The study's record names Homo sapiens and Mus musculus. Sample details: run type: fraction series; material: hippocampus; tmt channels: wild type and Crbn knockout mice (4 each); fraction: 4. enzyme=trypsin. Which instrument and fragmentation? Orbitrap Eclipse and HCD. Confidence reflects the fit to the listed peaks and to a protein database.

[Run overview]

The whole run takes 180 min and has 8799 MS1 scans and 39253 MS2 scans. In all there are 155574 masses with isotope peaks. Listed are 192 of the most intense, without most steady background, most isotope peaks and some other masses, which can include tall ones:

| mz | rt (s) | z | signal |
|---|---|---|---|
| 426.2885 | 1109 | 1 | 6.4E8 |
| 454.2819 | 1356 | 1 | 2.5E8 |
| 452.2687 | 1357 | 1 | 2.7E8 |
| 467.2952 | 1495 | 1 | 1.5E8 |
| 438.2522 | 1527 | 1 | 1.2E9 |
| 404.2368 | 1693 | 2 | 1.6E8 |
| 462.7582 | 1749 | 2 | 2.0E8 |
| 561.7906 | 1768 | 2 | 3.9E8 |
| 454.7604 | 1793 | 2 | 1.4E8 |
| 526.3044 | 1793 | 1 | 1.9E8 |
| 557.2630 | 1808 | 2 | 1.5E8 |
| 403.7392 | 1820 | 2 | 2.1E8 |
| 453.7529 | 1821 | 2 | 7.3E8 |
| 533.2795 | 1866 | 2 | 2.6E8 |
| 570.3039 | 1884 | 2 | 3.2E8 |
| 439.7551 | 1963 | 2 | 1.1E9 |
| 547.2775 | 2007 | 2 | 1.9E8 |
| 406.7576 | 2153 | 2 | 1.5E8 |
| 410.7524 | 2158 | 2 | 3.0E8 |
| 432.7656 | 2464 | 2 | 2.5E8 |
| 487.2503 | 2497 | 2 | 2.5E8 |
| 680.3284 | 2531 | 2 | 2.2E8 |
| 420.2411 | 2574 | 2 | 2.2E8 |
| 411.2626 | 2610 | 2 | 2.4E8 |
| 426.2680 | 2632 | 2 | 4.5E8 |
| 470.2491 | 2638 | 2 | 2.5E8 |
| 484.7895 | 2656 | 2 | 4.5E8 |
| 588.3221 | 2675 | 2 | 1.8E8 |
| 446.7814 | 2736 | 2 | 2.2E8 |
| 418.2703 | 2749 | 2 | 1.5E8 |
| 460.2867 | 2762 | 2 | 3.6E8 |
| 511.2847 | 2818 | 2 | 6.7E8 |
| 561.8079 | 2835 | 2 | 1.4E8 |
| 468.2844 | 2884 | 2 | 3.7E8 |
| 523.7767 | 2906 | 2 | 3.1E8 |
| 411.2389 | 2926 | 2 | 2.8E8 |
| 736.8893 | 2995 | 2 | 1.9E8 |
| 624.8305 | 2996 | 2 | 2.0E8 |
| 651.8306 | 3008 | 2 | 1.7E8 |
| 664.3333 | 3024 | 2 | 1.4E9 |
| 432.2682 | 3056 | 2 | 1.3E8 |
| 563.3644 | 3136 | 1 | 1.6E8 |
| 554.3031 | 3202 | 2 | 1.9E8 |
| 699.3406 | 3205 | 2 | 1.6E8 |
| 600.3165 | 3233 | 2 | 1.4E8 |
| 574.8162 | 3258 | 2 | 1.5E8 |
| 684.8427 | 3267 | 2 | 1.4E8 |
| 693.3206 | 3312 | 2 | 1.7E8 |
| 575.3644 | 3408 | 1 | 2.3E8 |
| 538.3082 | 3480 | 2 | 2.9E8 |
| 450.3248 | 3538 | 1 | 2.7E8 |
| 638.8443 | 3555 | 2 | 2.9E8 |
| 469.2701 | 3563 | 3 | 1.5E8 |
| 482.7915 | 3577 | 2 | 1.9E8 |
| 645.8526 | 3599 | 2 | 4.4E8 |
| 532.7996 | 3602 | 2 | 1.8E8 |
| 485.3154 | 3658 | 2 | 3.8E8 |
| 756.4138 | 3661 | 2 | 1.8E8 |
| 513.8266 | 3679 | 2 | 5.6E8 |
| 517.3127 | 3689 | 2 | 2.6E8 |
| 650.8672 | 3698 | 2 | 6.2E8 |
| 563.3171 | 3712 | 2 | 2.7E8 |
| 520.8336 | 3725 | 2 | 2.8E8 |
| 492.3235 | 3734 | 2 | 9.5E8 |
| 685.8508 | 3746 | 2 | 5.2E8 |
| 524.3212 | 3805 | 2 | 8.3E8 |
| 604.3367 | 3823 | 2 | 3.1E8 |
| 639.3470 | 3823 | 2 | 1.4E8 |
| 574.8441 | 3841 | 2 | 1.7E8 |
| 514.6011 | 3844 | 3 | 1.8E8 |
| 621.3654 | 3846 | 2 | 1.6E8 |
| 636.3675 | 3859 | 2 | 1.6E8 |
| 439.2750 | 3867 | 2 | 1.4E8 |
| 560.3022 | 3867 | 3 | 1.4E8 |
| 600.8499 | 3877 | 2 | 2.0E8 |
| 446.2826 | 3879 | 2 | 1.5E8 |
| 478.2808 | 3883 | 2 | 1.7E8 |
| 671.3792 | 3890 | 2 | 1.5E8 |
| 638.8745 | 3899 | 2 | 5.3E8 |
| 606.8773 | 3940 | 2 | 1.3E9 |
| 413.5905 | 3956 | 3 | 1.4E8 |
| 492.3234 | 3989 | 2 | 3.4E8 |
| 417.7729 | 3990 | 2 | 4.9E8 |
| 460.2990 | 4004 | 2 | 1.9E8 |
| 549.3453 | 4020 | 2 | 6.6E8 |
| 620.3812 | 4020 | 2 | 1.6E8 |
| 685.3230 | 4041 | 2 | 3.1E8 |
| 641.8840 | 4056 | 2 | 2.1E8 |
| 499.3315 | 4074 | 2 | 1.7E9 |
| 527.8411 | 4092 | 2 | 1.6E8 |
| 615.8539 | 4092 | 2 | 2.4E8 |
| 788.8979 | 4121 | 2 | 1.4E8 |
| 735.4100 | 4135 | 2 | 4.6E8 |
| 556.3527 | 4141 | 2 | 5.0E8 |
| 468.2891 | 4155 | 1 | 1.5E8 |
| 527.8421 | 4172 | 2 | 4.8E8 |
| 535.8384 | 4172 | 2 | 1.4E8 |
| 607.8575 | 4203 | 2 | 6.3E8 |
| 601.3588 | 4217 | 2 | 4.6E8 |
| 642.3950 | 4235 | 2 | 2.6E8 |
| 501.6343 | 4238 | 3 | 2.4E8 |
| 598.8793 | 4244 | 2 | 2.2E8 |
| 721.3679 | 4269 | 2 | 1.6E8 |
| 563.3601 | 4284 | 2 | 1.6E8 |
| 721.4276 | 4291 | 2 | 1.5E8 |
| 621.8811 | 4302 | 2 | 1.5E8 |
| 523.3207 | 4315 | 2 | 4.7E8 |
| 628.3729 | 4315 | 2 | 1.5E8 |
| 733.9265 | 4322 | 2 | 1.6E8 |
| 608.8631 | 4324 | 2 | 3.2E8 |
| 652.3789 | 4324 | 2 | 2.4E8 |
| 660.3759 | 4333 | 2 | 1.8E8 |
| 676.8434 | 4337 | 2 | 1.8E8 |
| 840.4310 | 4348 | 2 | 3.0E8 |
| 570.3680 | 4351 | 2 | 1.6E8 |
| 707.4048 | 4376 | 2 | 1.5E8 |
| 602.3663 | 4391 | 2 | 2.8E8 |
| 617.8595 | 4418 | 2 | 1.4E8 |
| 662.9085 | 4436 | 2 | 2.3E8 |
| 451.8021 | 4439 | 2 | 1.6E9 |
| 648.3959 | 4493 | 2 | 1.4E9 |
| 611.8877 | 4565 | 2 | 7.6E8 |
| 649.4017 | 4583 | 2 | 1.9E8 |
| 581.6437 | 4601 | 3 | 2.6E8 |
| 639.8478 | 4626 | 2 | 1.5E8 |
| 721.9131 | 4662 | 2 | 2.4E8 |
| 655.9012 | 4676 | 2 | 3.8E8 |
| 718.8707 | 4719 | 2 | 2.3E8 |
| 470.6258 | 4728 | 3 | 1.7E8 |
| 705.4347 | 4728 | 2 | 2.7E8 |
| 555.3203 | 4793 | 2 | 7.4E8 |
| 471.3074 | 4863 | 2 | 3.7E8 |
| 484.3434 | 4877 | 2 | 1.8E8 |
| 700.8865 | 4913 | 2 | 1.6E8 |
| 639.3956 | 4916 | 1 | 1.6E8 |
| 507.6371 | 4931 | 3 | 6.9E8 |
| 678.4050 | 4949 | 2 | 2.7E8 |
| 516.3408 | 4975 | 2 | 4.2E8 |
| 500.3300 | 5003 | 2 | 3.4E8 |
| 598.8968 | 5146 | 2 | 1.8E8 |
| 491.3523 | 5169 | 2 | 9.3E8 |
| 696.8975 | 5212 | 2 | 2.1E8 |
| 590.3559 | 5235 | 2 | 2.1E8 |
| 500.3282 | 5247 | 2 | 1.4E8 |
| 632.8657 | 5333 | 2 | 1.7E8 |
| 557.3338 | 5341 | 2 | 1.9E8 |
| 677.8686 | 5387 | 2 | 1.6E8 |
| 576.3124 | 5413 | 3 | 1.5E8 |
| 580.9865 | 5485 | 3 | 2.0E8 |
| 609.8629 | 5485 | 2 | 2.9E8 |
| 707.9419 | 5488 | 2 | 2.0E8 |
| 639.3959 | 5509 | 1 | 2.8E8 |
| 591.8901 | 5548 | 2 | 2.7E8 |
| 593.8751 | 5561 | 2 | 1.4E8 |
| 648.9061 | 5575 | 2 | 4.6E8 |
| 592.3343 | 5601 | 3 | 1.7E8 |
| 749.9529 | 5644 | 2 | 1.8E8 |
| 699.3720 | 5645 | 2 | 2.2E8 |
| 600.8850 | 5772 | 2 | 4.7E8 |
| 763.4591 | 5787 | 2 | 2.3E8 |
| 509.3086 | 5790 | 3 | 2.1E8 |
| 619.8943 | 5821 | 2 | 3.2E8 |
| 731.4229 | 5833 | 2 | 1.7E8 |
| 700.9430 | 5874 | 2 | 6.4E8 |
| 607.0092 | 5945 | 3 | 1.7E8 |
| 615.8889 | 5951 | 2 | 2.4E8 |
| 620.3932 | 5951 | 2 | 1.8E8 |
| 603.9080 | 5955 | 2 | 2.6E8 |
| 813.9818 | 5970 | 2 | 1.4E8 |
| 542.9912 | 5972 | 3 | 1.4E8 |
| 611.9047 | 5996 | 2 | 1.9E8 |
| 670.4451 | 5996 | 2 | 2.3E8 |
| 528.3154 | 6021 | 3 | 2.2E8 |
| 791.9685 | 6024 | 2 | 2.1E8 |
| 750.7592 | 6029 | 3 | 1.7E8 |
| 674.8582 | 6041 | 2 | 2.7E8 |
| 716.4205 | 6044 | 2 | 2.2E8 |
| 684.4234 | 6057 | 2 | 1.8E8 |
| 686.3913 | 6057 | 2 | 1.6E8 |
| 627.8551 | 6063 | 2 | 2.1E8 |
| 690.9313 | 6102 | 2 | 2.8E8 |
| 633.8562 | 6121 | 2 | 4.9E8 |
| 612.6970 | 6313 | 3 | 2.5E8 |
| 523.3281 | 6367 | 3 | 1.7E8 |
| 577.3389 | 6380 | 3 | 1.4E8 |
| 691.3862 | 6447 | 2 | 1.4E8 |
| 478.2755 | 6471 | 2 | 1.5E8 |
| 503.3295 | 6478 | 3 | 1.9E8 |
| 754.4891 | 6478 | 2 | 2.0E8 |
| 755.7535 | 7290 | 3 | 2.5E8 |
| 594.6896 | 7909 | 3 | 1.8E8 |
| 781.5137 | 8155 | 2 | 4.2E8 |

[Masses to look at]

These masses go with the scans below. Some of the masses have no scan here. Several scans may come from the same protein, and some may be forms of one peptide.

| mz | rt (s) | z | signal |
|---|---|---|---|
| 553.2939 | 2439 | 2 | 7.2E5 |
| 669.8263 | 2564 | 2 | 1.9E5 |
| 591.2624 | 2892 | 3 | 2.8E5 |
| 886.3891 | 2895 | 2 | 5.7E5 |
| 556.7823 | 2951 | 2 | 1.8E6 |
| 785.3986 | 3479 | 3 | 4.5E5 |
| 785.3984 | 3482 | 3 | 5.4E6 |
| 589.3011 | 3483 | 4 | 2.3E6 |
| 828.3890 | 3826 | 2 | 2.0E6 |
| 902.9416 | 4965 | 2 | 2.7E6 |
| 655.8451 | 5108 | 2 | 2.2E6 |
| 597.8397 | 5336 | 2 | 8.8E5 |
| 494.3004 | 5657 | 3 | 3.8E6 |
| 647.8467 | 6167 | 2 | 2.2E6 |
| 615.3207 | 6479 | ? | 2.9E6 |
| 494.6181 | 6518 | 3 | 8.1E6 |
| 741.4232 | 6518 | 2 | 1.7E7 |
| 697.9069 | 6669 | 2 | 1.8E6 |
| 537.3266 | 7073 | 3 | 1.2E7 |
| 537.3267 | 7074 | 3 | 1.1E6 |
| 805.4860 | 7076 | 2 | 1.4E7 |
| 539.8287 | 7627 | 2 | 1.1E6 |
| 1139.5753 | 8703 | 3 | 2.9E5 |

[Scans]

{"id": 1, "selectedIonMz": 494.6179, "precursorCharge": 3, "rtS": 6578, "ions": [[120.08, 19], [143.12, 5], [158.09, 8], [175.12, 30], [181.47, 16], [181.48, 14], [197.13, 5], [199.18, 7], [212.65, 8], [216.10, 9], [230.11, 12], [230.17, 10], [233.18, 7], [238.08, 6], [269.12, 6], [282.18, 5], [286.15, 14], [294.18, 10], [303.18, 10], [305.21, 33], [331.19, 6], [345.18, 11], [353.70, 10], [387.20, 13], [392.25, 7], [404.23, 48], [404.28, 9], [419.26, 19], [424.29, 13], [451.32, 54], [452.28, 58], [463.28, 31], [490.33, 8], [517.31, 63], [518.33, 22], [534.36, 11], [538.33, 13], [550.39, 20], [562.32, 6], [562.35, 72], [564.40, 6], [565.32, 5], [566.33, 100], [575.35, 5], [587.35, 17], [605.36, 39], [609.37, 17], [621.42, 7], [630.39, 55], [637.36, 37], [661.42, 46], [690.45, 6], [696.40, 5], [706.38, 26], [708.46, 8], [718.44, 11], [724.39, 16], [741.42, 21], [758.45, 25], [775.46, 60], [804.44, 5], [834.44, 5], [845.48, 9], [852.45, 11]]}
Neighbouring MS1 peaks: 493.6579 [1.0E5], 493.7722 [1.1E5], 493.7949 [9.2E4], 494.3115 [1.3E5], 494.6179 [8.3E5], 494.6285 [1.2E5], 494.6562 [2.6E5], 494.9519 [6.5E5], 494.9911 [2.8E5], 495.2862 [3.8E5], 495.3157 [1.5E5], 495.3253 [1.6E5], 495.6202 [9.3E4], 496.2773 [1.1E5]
Matched peaks: [(566.33, "b2"), (517.31, "y4"), (452.28, "b1"), (630.39, "y5"), (404.23, "y3"), (637.36, "b3"), (305.21, "tag ion"), (175.12, "y1"), (706.38, "b4-18"), (758.45, "y6"), (741.42, "y6-17"), (120.08, "immonium F"), (609.37, "a3"), (724.39, "b4"), (286.15, "y2-17"), (538.33, "a2"), (387.20, "y3-17"), (424.29, "a1"), (230.11, "int. TQ"), (852.45, "b5"), (303.18, "y2"), (845.48, "y7"), (216.10, "int. SQ"), (158.09, "y1-17"), (696.40, "a4"), (834.44, "b5-18")]
Putative peptide: (tmtpro)-FNASQLITQR
Confidence: 0.99

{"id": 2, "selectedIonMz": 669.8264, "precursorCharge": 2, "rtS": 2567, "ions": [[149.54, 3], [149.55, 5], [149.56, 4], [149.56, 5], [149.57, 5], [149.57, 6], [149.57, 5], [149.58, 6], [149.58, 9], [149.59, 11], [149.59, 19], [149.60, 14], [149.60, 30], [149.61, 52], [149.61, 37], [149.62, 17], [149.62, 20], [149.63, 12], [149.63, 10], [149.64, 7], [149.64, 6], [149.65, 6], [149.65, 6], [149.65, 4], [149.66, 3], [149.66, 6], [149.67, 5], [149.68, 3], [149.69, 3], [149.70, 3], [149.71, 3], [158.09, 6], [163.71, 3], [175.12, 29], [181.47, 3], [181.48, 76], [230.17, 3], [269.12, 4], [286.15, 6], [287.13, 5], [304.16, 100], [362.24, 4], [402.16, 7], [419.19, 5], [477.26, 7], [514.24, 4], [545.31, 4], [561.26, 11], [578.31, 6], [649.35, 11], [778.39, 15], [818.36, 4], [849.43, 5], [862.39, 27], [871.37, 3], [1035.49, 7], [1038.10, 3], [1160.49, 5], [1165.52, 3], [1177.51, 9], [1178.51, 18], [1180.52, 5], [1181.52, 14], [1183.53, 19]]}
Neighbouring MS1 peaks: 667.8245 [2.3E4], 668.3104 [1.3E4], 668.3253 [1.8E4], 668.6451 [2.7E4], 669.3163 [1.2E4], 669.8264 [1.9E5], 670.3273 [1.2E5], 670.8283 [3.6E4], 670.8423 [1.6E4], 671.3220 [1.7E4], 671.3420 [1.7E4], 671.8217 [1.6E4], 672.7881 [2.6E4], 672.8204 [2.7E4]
Matched peaks: [(304.16, "y2"), (175.12, "y1"), (862.39, "y8"), (778.39, "b5"), (561.26, "y5"), (649.35, "b4"), (402.16, "y3-17"), (1035.49, "b8"), (477.26, "b2"), (578.31, "b3"), (286.15, "y2-18"), (158.09, "y1-17"), (419.19, "y3"), (287.13, "y2-17"), (849.43, "b6"), (362.24, "b1")]
Putative peptide: (tmtpro)-GDTAEAADER
Confidence: 0.99

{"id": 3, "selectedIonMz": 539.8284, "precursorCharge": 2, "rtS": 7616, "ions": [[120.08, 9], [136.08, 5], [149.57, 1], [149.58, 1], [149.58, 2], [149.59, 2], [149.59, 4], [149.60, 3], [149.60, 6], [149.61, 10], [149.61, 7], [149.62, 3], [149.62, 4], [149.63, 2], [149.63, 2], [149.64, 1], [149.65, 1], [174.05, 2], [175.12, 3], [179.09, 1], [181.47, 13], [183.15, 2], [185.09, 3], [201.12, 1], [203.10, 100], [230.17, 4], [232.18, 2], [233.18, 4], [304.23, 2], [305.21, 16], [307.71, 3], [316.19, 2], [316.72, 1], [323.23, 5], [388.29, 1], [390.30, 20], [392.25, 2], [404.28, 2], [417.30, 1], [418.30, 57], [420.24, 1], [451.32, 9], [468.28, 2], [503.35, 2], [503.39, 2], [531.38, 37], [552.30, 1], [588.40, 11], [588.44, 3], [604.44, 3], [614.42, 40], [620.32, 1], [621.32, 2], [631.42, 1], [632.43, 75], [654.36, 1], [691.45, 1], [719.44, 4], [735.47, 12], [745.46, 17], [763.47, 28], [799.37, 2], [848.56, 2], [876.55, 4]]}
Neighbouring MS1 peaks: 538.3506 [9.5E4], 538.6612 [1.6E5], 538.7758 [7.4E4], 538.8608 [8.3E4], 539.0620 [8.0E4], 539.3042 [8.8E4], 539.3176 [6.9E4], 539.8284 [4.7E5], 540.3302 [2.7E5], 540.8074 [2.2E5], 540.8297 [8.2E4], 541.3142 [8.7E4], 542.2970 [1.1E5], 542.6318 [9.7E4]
Matched peaks: [(203.10, "y2"), (632.43, "b3"), (418.30, "b1"), (614.42, "b3-18"), (531.38, "b2"), (763.47, "b4"), (390.30, "a1"), (745.46, "b4-18"), (305.21, "tag ion"), (735.47, "a4"), (876.55, "b5"), (604.44, "a3"), (185.09, "y2-18"), (503.39, "a2"), (848.56, "a5"), (316.19, "y3")]
Putative peptide: (tmtpro)-IITMLPS
Confidence: 0.90

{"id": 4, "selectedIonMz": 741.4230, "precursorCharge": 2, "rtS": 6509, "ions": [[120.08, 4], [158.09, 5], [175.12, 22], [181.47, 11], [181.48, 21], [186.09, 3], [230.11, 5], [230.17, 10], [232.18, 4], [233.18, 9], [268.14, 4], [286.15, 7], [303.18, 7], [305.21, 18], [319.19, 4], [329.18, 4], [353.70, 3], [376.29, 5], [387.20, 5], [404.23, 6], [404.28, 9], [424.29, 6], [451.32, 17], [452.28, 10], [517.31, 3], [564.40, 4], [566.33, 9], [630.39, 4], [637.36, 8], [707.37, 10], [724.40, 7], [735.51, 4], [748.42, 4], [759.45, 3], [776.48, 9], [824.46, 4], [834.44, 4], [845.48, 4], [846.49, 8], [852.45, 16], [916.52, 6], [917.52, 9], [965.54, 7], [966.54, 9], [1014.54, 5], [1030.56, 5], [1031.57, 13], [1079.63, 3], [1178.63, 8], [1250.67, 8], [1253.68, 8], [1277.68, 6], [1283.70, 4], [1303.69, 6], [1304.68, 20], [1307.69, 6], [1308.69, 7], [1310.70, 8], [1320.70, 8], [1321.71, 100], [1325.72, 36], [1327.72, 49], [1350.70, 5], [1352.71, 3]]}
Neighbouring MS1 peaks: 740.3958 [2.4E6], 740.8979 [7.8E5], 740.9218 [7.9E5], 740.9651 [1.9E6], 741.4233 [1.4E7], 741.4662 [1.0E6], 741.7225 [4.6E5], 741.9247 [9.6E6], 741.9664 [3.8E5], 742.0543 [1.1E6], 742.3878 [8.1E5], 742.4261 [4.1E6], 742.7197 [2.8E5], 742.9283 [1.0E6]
Same neutral mass as scan 1, at another charge. The peaks in common include that scan's b4, b5, y1, y2, y3, y4, y5 and y7.
Matched peaks: [(175.12, "y1"), (305.21, "tag ion"), (852.45, "b5"), (452.28, "b1"), (707.37, "b4-17"), (566.33, "b2"), (637.36, "b3"), (303.18, "y2"), (286.15, "y2-17"), (965.54, "b6"), (724.40, "b4"), (404.23, "y3"), (424.29, "a1"), (916.52, "y8"), (1030.56, "y9"), (387.20, "y3-17"), (158.09, "y1-17"), (845.48, "y7"), (120.08, "immonium F"), (630.39, "y5"), (834.44, "b5-18"), (824.46, "a5"), (329.18, "int. SQL"), (517.31, "y4")]
Putative peptide: (tmtpro)-FNASQLITQR
Confidence: 0.99

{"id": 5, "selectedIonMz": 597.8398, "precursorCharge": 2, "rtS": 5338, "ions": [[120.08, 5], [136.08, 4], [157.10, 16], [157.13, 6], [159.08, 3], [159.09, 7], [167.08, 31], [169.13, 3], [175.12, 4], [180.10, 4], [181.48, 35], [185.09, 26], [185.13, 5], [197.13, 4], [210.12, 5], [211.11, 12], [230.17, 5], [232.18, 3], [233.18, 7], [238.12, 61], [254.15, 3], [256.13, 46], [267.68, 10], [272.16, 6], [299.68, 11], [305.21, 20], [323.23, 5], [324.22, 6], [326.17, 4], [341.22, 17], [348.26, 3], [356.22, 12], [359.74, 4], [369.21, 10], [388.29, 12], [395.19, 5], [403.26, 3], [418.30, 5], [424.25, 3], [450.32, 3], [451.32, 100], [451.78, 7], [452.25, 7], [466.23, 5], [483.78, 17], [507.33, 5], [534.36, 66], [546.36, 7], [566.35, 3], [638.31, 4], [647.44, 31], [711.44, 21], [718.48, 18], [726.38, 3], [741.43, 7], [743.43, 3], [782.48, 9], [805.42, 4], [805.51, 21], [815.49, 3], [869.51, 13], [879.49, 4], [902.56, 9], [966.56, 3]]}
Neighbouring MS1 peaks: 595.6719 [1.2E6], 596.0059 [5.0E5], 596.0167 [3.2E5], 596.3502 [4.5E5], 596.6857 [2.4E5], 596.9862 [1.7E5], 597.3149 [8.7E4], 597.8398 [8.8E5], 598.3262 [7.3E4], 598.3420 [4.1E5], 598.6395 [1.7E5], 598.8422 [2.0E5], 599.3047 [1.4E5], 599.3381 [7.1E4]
Matched peaks: [(451.32, "y1"), (534.36, "y2-64"), (238.12, "int. PSA-18"), (256.13, "int. PSA"), (647.44, "y3-64"), (711.44, "y3"), (805.51, "y5-64"), (305.21, "tag ion"), (718.48, "y4-64"), (483.78, "y6^2"), (869.51, "y5"), (211.11, "b2-18"), (369.21, "int. PSAL"), (782.48, "y4"), (902.56, "y6-64"), (451.78, "y6-64^2"), (272.16, "int. SAL"), (466.23, "b5-18"), (395.19, "b4-18"), (326.17, "b3"), (254.15, "int. SAL-18"), (966.56, "y6")]
Putative peptide: (ac)-SVPSALM(ox)K(tmtpro)
Confidence: 0.99

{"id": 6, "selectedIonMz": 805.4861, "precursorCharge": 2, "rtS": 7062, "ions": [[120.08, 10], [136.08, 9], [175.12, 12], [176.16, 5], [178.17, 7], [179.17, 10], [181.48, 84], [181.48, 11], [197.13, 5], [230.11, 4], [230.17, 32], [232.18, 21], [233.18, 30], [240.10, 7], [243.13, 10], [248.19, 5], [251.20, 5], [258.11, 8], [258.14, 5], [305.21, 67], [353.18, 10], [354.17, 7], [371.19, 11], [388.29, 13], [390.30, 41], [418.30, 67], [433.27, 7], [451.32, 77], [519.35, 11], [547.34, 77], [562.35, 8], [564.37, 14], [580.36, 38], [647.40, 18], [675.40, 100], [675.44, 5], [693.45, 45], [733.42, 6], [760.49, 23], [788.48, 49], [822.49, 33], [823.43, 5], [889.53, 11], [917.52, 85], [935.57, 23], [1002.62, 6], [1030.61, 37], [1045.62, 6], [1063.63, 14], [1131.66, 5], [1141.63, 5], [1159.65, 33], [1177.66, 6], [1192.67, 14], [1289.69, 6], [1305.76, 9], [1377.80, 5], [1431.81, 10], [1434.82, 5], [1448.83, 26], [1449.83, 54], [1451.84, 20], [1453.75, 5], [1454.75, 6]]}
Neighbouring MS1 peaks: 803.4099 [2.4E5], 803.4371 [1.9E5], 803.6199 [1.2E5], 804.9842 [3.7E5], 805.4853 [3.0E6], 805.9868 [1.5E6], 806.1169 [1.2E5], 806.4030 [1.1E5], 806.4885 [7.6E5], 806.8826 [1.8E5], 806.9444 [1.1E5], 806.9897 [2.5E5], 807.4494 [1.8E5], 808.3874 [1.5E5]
Matched peaks: [(675.40, "b3"), (917.52, "b5"), (451.32, "y1"), (547.34, "b2"), (418.30, "b1"), (305.21, "tag ion"), (788.48, "b4"), (693.45, "y3"), (390.30, "a1"), (580.36, "y2"), (1030.61, "b6"), (1159.65, "b7"), (822.49, "y4"), (760.49, "a4"), (935.57, "y5"), (647.40, "a3"), (1063.63, "y6"), (1192.67, "y7"), (519.35, "a2"), (371.19, "int. EQL"), (889.53, "a5"), (243.13, "int. LE"), (353.18, "int. EQL-18"), (562.35, "y2-18"), (258.11, "int. EQ"), (240.10, "int. EQ-18"), (1045.62, "y6-18"), (1002.62, "a6"), (1131.66, "a7"), (1141.63, "b7-18"), (675.44, "y3-18"), (230.11, "int. EQ-28")]
Putative peptide: (tmtpro)-LEQLELEK(tmtpro)
Confidence: 0.99

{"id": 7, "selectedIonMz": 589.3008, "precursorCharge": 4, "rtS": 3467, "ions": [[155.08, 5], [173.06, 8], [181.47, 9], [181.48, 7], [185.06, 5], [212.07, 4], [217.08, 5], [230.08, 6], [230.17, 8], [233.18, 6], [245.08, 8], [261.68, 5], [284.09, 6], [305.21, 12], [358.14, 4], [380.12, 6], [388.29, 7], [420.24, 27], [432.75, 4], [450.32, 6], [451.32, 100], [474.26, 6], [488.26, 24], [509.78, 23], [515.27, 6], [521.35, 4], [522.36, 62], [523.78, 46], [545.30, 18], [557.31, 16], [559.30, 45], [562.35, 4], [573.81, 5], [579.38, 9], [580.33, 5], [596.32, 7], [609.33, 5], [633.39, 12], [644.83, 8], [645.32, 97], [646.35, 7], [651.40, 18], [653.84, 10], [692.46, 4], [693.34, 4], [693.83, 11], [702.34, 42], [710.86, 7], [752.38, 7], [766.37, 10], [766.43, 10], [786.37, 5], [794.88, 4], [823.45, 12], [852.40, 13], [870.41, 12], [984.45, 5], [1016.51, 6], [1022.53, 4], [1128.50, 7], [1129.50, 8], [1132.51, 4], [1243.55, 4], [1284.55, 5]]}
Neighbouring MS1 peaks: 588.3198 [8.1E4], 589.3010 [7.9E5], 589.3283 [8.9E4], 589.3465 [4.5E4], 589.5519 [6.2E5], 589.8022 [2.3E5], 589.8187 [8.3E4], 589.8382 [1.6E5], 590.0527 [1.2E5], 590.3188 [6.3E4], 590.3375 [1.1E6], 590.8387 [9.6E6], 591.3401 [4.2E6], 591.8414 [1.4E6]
Matched peaks: [(451.32, "y1"), (645.32, "b10^2"), (522.36, "y2"), (523.78, "b7^2"), (559.30, "b8^2"), (702.34, "b11^2"), (420.24, "b1"), (488.26, "b6^2"), (651.40, "y3"), (852.40, "b14^2"), (823.45, "y5"), (305.21, "tag ion"), (633.39, "y3-18"), (693.83, "b11-17^2"), (766.43, "y4"), (766.37, "b12^2"), (173.06, "int. GD"), (245.08, "int. DE"), (646.35, "b3-17"), (515.27, "b7-17^2"), (230.08, "int. DN"), (217.08, "int. DE-28"), (786.37, "b13-17^2"), (261.68, "y2^2"), (358.14, "int. DNQ"), (794.88, "b13^2"), (693.34, "b11-18^2")]
Putative peptide: (tmtpro)-DSRPSQAAGDNQGDEAK(tmtpro)
Confidence: 0.99

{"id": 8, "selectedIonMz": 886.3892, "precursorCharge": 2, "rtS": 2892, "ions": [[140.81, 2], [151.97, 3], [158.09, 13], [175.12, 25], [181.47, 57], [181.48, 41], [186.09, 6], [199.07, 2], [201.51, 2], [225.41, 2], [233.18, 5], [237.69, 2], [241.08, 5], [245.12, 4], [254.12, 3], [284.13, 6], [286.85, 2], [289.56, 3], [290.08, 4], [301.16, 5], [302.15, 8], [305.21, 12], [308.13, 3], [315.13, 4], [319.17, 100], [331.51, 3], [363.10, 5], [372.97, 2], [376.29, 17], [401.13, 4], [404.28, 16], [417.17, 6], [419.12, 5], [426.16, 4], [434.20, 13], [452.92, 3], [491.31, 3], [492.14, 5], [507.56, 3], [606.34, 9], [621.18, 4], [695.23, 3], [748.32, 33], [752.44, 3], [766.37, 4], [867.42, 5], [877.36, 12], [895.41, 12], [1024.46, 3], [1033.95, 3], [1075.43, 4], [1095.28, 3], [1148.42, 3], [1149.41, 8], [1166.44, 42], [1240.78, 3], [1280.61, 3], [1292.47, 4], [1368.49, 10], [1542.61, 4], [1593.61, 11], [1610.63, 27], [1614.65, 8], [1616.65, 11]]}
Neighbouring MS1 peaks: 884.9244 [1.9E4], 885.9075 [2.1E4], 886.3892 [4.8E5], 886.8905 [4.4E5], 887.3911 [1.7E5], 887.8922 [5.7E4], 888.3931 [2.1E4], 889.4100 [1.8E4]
Matched peaks: [(319.17, "y3"), (1166.44, "y10"), (748.32, "y7"), (175.12, "y1"), (376.29, "a1"), (404.28, "b1"), (158.09, "y1-17"), (434.20, "y4"), (305.21, "tag ion"), (877.36, "y8"), (895.41, "b5"), (1368.49, "y12"), (606.34, "b3"), (302.15, "y3-17"), (1149.41, "y10-17"), (186.09, "int. GQ"), (417.17, "y4-17"), (867.42, "a5"), (419.12, "int. C(cam)EE"), (492.14, "int. SDC(cam)E"), (301.16, "y3-18"), (363.10, "int. SDC(cam)"), (766.37, "b4"), (245.12, "y2-17"), (315.13, "int. EGQ"), (290.08, "int. C(cam)E"), (1148.42, "y10-18"), (491.31, "b2"), (1024.46, "b6")]
Putative peptide: (tmtpro)-VSDC(cam)EEGQEDGSR
Confidence: 0.99

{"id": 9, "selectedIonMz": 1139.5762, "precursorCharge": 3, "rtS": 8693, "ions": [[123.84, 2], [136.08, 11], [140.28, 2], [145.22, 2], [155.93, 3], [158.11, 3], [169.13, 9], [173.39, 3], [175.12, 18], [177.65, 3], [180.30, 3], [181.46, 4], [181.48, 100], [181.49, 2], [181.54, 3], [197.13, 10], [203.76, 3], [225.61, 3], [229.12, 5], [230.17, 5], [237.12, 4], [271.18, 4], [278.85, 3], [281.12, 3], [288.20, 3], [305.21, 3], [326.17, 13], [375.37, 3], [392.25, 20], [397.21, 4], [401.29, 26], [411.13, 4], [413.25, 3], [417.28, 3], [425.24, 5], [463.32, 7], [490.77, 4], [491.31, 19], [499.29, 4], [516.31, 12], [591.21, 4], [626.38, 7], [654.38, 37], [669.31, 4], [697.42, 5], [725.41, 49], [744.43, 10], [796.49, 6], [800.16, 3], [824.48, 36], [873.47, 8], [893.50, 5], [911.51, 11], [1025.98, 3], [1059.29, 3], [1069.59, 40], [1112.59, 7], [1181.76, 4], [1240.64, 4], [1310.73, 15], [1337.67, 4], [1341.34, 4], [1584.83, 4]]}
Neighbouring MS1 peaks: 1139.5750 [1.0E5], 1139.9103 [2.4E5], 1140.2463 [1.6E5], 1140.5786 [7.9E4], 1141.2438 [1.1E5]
Matched peaks: [(725.41, "b4"), (1069.59, "y9"), (654.38, "b3"), (824.48, "b5"), (401.29, "y3"), (392.25, "b1"), (491.31, "b2"), (175.12, "y1"), (1310.73, "y12"), (326.17, "int. PVE"), (516.31, "y4"), (136.08, "immonium Y"), (911.51, "b6"), (744.43, "y6"), (197.13, "int. PV"), (169.13, "int. PV-28"), (873.47, "y7"), (626.38, "a3"), (1112.59, "b8"), (463.32, "a2"), (796.49, "a5"), (893.50, "b6-18"), (425.24, "int. PVEV"), (697.42, "a4"), (229.12, "int. VE"), (669.31, "int. PVEVED"), (1240.64, "b9"), (397.21, "int. APVE"), (1337.67, "b10-17"), (271.18, "y2-17"), (499.29, "y4-17"), (305.21, "tag ion"), (288.20, "y2")]
Putative peptide: (tmtpro)-SVYAVSSNQNTTYNGTDGLAPVEVEDLLR
Confidence: 0.99

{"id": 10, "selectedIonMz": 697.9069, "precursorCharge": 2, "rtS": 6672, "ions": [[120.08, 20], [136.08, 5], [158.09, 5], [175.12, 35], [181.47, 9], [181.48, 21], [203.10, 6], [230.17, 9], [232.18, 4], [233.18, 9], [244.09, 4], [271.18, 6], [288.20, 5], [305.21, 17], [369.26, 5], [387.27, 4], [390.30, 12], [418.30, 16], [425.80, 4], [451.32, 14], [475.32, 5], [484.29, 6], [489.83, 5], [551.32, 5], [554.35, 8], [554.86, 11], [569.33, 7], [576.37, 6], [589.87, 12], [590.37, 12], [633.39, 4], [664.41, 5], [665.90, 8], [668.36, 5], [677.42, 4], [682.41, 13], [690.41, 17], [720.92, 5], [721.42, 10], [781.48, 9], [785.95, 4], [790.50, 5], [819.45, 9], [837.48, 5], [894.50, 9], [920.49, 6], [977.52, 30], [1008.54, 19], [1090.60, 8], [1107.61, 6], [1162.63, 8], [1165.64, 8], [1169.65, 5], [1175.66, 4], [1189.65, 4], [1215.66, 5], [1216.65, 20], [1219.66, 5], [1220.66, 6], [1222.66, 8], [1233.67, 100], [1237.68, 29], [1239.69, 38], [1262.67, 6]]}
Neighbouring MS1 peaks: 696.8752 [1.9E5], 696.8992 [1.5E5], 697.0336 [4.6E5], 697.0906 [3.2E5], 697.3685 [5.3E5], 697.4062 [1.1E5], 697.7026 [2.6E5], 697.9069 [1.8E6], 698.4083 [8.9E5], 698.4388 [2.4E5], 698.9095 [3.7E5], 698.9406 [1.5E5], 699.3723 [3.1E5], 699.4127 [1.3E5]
Matched peaks: [(175.12, "y1"), (977.52, "y10"), (120.08, "immonium F"), (1008.54, "b8"), (690.41, "b5"), (305.21, "tag ion"), (418.30, "b1"), (390.30, "a1"), (894.50, "b7"), (819.45, "y8"), (920.49, "y9"), (484.29, "y4-17"), (271.18, "y2-17"), (1107.61, "b9"), (576.37, "b3"), (158.09, "y1-17"), (475.32, "b2"), (837.48, "b6"), (288.20, "y2"), (369.26, "y3-18"), (633.39, "b4"), (387.27, "y3")]
Putative peptide: (tmtpro)-LGTGGFGNVIR
Confidence: 0.99

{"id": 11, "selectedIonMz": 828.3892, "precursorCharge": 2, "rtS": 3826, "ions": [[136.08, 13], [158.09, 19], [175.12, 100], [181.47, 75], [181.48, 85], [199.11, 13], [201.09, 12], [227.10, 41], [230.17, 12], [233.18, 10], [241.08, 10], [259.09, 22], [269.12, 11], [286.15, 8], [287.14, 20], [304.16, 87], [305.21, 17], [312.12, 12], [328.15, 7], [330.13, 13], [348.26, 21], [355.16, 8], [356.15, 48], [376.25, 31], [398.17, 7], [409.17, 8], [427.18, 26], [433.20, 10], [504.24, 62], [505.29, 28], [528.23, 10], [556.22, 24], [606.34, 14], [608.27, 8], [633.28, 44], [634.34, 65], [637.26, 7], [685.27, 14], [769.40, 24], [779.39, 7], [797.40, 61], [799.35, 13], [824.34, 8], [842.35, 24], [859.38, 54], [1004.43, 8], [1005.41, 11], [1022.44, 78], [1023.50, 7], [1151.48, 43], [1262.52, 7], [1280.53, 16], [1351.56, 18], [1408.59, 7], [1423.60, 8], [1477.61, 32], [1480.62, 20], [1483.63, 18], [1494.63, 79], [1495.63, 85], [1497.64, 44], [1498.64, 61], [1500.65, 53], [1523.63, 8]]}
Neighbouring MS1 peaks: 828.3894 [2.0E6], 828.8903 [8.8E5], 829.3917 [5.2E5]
Matched peaks: [(175.12, "y1"), (304.16, "y2"), (1022.44, "y8"), (634.34, "b3"), (504.24, "y4"), (797.40, "b4"), (859.38, "y7"), (356.15, "int. PEE"), (633.28, "y5"), (1151.48, "y9"), (227.10, "int. PE"), (376.25, "b1"), (505.29, "b2"), (427.18, "int. PEEA"), (842.35, "y7-17"), (556.22, "int. PEEAE"), (769.40, "a4"), (259.09, "int. EE"), (348.26, "a1"), (287.14, "y2-17"), (158.09, "y1-17"), (305.21, "tag ion"), (1280.53, "y10"), (606.34, "a3"), (685.27, "int. PEEAEE"), (330.13, "int. EEA"), (199.11, "int. PE-28"), (136.08, "immonium Y"), (201.09, "int. EA"), (312.12, "int. EEA-18"), (1005.41, "y8-17"), (433.20, "y3"), (241.08, "int. EE-18"), (1004.43, "y8-18"), (286.15, "y2-18"), (779.39, "b4-18"), (1023.50, "b6"), (1262.52, "y10-18")]
Putative peptide: (tmtpro)-AEEYPEEAEER
Confidence: 0.99

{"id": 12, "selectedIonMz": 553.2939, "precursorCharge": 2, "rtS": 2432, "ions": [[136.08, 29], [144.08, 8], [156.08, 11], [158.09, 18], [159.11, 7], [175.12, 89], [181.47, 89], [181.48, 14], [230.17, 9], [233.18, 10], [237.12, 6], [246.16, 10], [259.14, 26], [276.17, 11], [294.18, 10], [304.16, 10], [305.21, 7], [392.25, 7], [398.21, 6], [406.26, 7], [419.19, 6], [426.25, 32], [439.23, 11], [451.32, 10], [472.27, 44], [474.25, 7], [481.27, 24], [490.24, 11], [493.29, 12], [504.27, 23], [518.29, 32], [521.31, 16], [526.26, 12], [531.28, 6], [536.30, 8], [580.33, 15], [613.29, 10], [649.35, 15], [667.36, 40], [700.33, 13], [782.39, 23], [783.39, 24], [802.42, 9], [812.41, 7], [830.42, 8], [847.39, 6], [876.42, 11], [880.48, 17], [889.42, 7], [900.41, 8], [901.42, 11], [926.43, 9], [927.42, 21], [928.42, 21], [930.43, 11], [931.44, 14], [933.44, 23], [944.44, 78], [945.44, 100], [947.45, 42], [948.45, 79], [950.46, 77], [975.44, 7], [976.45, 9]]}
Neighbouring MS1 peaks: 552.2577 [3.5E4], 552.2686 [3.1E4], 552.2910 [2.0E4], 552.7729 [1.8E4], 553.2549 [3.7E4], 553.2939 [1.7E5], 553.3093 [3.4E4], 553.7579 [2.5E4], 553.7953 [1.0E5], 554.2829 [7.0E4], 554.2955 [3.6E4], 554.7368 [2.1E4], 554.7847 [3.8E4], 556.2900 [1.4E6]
Matched peaks: [(175.12, "y1"), (667.36, "b4"), (136.08, "immonium Y"), (259.14, "y2-17"), (158.09, "y1-17"), (649.35, "b4-18"), (580.33, "b3"), (700.33, "y6"), (526.26, "y4"), (493.29, "b2"), (276.17, "y2"), (439.23, "y3"), (613.29, "y5"), (802.42, "a5"), (830.42, "b5"), (812.41, "b5-18"), (406.26, "b1"), (305.21, "tag ion")]
Putative peptide: (tmtpro)-TSSSYTR
Confidence: 0.99

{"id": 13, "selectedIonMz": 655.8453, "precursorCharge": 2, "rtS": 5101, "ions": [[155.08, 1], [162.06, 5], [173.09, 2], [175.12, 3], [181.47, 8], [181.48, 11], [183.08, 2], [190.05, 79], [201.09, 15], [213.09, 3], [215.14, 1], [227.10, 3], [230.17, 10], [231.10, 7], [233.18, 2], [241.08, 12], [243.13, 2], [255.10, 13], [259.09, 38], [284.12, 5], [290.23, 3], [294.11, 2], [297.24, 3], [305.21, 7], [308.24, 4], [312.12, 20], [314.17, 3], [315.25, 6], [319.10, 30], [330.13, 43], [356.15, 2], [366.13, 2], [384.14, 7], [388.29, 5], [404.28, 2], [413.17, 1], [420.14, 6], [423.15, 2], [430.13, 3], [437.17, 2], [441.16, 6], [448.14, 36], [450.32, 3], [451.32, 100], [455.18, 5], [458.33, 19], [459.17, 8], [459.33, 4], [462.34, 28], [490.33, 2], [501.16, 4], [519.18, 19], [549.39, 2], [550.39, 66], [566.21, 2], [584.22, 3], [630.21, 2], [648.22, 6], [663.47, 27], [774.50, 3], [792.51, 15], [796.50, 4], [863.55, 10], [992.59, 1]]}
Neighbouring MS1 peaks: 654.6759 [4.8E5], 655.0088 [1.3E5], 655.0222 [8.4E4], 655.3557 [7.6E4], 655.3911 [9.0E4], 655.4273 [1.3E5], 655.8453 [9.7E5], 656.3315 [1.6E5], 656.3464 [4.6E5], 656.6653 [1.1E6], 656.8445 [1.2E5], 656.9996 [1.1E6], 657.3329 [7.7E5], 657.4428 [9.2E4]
Matched peaks: [(451.32, "y1"), (190.05, "b1"), (550.39, "y2"), (330.13, "int. EEA"), (259.09, "int. EE"), (448.14, "b3"), (319.10, "b2"), (663.47, "y3"), (312.12, "int. EEA-18"), (519.18, "b4"), (792.51, "y4"), (201.09, "int. EA"), (255.10, "b2-64"), (241.08, "int. EE-18"), (863.55, "y5"), (459.17, "int. EEAE"), (384.14, "b3-64"), (231.10, "int. EE-28"), (305.21, "tag ion"), (420.14, "a3"), (648.22, "b5"), (455.18, "b4-64"), (162.06, "a1"), (501.16, "b4-18"), (430.13, "b3-18"), (774.50, "y4-18"), (314.17, "int. AEL"), (584.22, "b5-64"), (243.13, "int. EL"), (173.09, "int. EA-28"), (183.08, "int. EA-18"), (630.21, "b5-18"), (215.14, "int. EL-28"), (992.59, "y6")]
Putative peptide: (ac)-M(ox)EEAELVK(tmtpro)
Confidence: 0.99

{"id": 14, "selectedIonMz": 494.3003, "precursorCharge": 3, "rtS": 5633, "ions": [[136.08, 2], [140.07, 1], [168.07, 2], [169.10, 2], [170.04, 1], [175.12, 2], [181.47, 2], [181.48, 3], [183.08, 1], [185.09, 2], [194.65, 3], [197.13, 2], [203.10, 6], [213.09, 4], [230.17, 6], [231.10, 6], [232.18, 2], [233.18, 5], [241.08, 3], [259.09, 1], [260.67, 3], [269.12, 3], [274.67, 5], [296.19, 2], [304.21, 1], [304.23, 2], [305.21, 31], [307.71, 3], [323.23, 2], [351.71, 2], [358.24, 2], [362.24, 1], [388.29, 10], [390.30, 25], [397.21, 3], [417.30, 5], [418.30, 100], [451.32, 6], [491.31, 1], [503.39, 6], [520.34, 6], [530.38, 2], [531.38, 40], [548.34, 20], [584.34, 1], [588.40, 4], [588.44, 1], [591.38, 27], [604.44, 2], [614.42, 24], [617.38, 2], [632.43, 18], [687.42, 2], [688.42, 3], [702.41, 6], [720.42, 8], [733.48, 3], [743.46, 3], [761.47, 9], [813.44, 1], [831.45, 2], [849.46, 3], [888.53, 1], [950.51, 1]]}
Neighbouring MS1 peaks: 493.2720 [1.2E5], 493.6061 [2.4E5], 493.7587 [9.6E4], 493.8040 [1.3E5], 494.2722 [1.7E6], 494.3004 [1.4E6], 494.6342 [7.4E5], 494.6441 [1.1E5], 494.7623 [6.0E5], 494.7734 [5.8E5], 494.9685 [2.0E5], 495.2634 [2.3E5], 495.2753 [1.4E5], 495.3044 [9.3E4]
Matched peaks: [(418.30, "b1"), (531.38, "b2"), (305.21, "tag ion"), (591.38, "y3"), (390.30, "a1"), (614.42, "b3-18"), (632.43, "b3"), (761.47, "b4"), (720.42, "y4"), (231.10, "int. TE"), (451.32, "y1"), (203.10, "int. TE-28"), (520.34, "y2"), (503.39, "a2"), (702.41, "y4-18"), (213.09, "int. TE-18"), (733.48, "a4"), (743.46, "b4-18"), (260.67, "y2^2"), (241.08, "int. EE-18"), (849.46, "y5"), (831.45, "y5-18"), (296.19, "y3^2"), (604.44, "a3"), (351.71, "y4-18^2"), (950.51, "y6"), (259.09, "int. EE")]
Putative peptide: (tmtpro)-LITEEAS(-h2o)K(tmtpro)
Confidence: 0.90

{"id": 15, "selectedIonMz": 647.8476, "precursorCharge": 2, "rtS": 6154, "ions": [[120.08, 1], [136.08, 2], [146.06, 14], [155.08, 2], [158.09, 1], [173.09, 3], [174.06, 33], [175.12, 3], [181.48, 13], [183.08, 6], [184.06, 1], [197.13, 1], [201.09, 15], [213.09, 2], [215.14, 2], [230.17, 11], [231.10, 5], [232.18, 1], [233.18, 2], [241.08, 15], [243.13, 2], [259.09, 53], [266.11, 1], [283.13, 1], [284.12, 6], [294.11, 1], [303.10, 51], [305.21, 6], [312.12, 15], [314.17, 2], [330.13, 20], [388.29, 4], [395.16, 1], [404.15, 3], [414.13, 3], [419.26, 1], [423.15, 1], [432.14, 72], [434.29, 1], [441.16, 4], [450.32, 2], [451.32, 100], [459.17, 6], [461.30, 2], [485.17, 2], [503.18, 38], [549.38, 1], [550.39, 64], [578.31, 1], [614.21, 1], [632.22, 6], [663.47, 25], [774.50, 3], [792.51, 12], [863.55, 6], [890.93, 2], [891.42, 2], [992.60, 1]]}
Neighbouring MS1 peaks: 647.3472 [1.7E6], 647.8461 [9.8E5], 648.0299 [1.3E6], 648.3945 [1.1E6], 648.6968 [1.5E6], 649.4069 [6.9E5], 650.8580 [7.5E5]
Against scan 13, this peptide measures about 16.00 Da lighter. Shared peaks include scan 13's y1, y2, y3, y4, y5 and y6. Shifted by that mass: scan 13's b1 to 174.06, b2 to 303.10, b3 to 432.14, b4 to 503.18, b5 to 632.22.
Matched peaks: [(451.32, "y1"), (432.14, "b3"), (550.39, "y2"), (259.09, "int. EE"), (303.10, "b2"), (503.18, "b4"), (174.06, "b1"), (663.47, "y3"), (330.13, "int. EEA"), (201.09, "int. EA"), (312.12, "int. EEA-18"), (241.08, "int. EE-18"), (146.06, "a1"), (792.51, "y4"), (305.21, "tag ion"), (459.17, "int. EEAE"), (632.22, "b5"), (863.55, "y5"), (183.08, "int. EA-18"), (231.10, "int. EE-28"), (173.09, "int. EA-28"), (414.13, "b3-18"), (404.15, "a3"), (774.50, "y4-18"), (314.17, "int. AEL"), (485.17, "b4-18"), (243.13, "int. EL"), (215.14, "int. EL-28"), (434.29, "y1-17"), (614.21, "b5-18"), (992.60, "y6")]
Putative peptide: (ac)-MEEAELVK(tmtpro)
Confidence: 0.99

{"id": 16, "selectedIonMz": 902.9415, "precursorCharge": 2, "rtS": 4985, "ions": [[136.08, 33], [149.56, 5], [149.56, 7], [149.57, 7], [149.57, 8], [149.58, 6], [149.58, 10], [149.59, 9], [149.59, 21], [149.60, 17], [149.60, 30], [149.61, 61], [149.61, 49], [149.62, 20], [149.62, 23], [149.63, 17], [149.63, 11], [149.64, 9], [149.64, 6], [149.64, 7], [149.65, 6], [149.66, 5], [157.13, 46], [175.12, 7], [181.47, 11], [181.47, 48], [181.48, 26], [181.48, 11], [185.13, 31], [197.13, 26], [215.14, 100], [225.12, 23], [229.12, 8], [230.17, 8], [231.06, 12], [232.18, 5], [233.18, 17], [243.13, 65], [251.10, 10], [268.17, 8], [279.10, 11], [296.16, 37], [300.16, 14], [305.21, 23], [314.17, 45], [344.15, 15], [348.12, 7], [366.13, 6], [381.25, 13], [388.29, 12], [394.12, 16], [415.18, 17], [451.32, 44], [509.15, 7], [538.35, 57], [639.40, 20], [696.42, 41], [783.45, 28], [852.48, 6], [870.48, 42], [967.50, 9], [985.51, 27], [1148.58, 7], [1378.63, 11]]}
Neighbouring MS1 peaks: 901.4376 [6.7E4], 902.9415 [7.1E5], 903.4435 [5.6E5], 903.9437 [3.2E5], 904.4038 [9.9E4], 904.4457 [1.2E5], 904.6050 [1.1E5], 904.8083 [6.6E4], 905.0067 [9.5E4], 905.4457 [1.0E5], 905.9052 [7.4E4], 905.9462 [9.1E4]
Matched peaks: no assignments
Putative peptide: unassigned

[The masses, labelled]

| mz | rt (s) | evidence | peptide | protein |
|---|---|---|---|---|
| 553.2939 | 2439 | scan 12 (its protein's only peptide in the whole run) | (tmtpro)-TSSSYTR | Ppp1r12a (rests on one peptide) |
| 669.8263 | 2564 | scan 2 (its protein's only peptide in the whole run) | (tmtpro)-GDTAEAADER | Sox8 (rests on one peptide) |
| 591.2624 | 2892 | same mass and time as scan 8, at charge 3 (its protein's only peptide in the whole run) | (tmtpro)-VSDC(cam)EEGQEDGSR | Smim26 (rests on one peptide) |
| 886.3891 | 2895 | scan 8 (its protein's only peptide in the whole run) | (tmtpro)-VSDC(cam)EEGQEDGSR | Smim26 (rests on one peptide) |
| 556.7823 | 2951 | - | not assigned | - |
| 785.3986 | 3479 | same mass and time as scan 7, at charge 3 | (tmtpro)-DSRPSQAAGDNQGDEAK(tmtpro) | Thrap3 |
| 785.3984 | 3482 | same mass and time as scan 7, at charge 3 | (tmtpro)-DSRPSQAAGDNQGDEAK(tmtpro) | Thrap3 |
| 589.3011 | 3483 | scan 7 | (tmtpro)-DSRPSQAAGDNQGDEAK(tmtpro) | Thrap3 |
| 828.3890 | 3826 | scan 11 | (tmtpro)-AEEYPEEAEER | Thrap3 |
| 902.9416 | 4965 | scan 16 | not assigned | - |
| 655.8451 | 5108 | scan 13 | (ac)-M(ox)EEAELVK(tmtpro) | Palmd |
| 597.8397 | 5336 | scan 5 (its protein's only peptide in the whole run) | (ac)-SVPSALM(ox)K(tmtpro) | Mfap1a (or a close relative) (rests on one peptide) |
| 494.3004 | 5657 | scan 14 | (tmtpro)-LITEEAS(-h2o)K(tmtpro) | Idh3a |
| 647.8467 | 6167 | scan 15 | (ac)-MEEAELVK(tmtpro) | Palmd |
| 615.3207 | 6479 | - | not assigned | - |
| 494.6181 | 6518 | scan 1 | (tmtpro)-FNASQLITQR | Phb2 |
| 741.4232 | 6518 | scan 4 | (tmtpro)-FNASQLITQR | Phb2 |
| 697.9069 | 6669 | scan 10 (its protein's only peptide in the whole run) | (tmtpro)-LGTGGFGNVIR | Ikbkb (rests on one peptide) |
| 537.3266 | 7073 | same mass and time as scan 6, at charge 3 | (tmtpro)-LEQLELEK(tmtpro) | Fam107b |
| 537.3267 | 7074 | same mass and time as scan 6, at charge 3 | (tmtpro)-LEQLELEK(tmtpro) | Fam107b |
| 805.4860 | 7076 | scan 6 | (tmtpro)-LEQLELEK(tmtpro) | Fam107b |
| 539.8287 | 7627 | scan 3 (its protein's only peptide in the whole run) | (tmtpro)-IITMLPS | Hibadh (rests on one peptide) |
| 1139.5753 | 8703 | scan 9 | (tmtpro)-SVYAVSSNQNTTYNGTDGLAPVEVEDLLR | Palmd |

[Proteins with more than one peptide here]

- Scans 7 and 11: 2 peptides of Thyroid hormone receptor-associated protein 3 (Thrap3, Q569Z6). These scans cover residues 186-202 and 789-799 of its 951 residues.
- Scans 9, 13 and 15: 2 peptides of Palmdelphin (Palmd, Q9JHU2). These scans cover residues 1-8 and 215-243 of its 551 residues.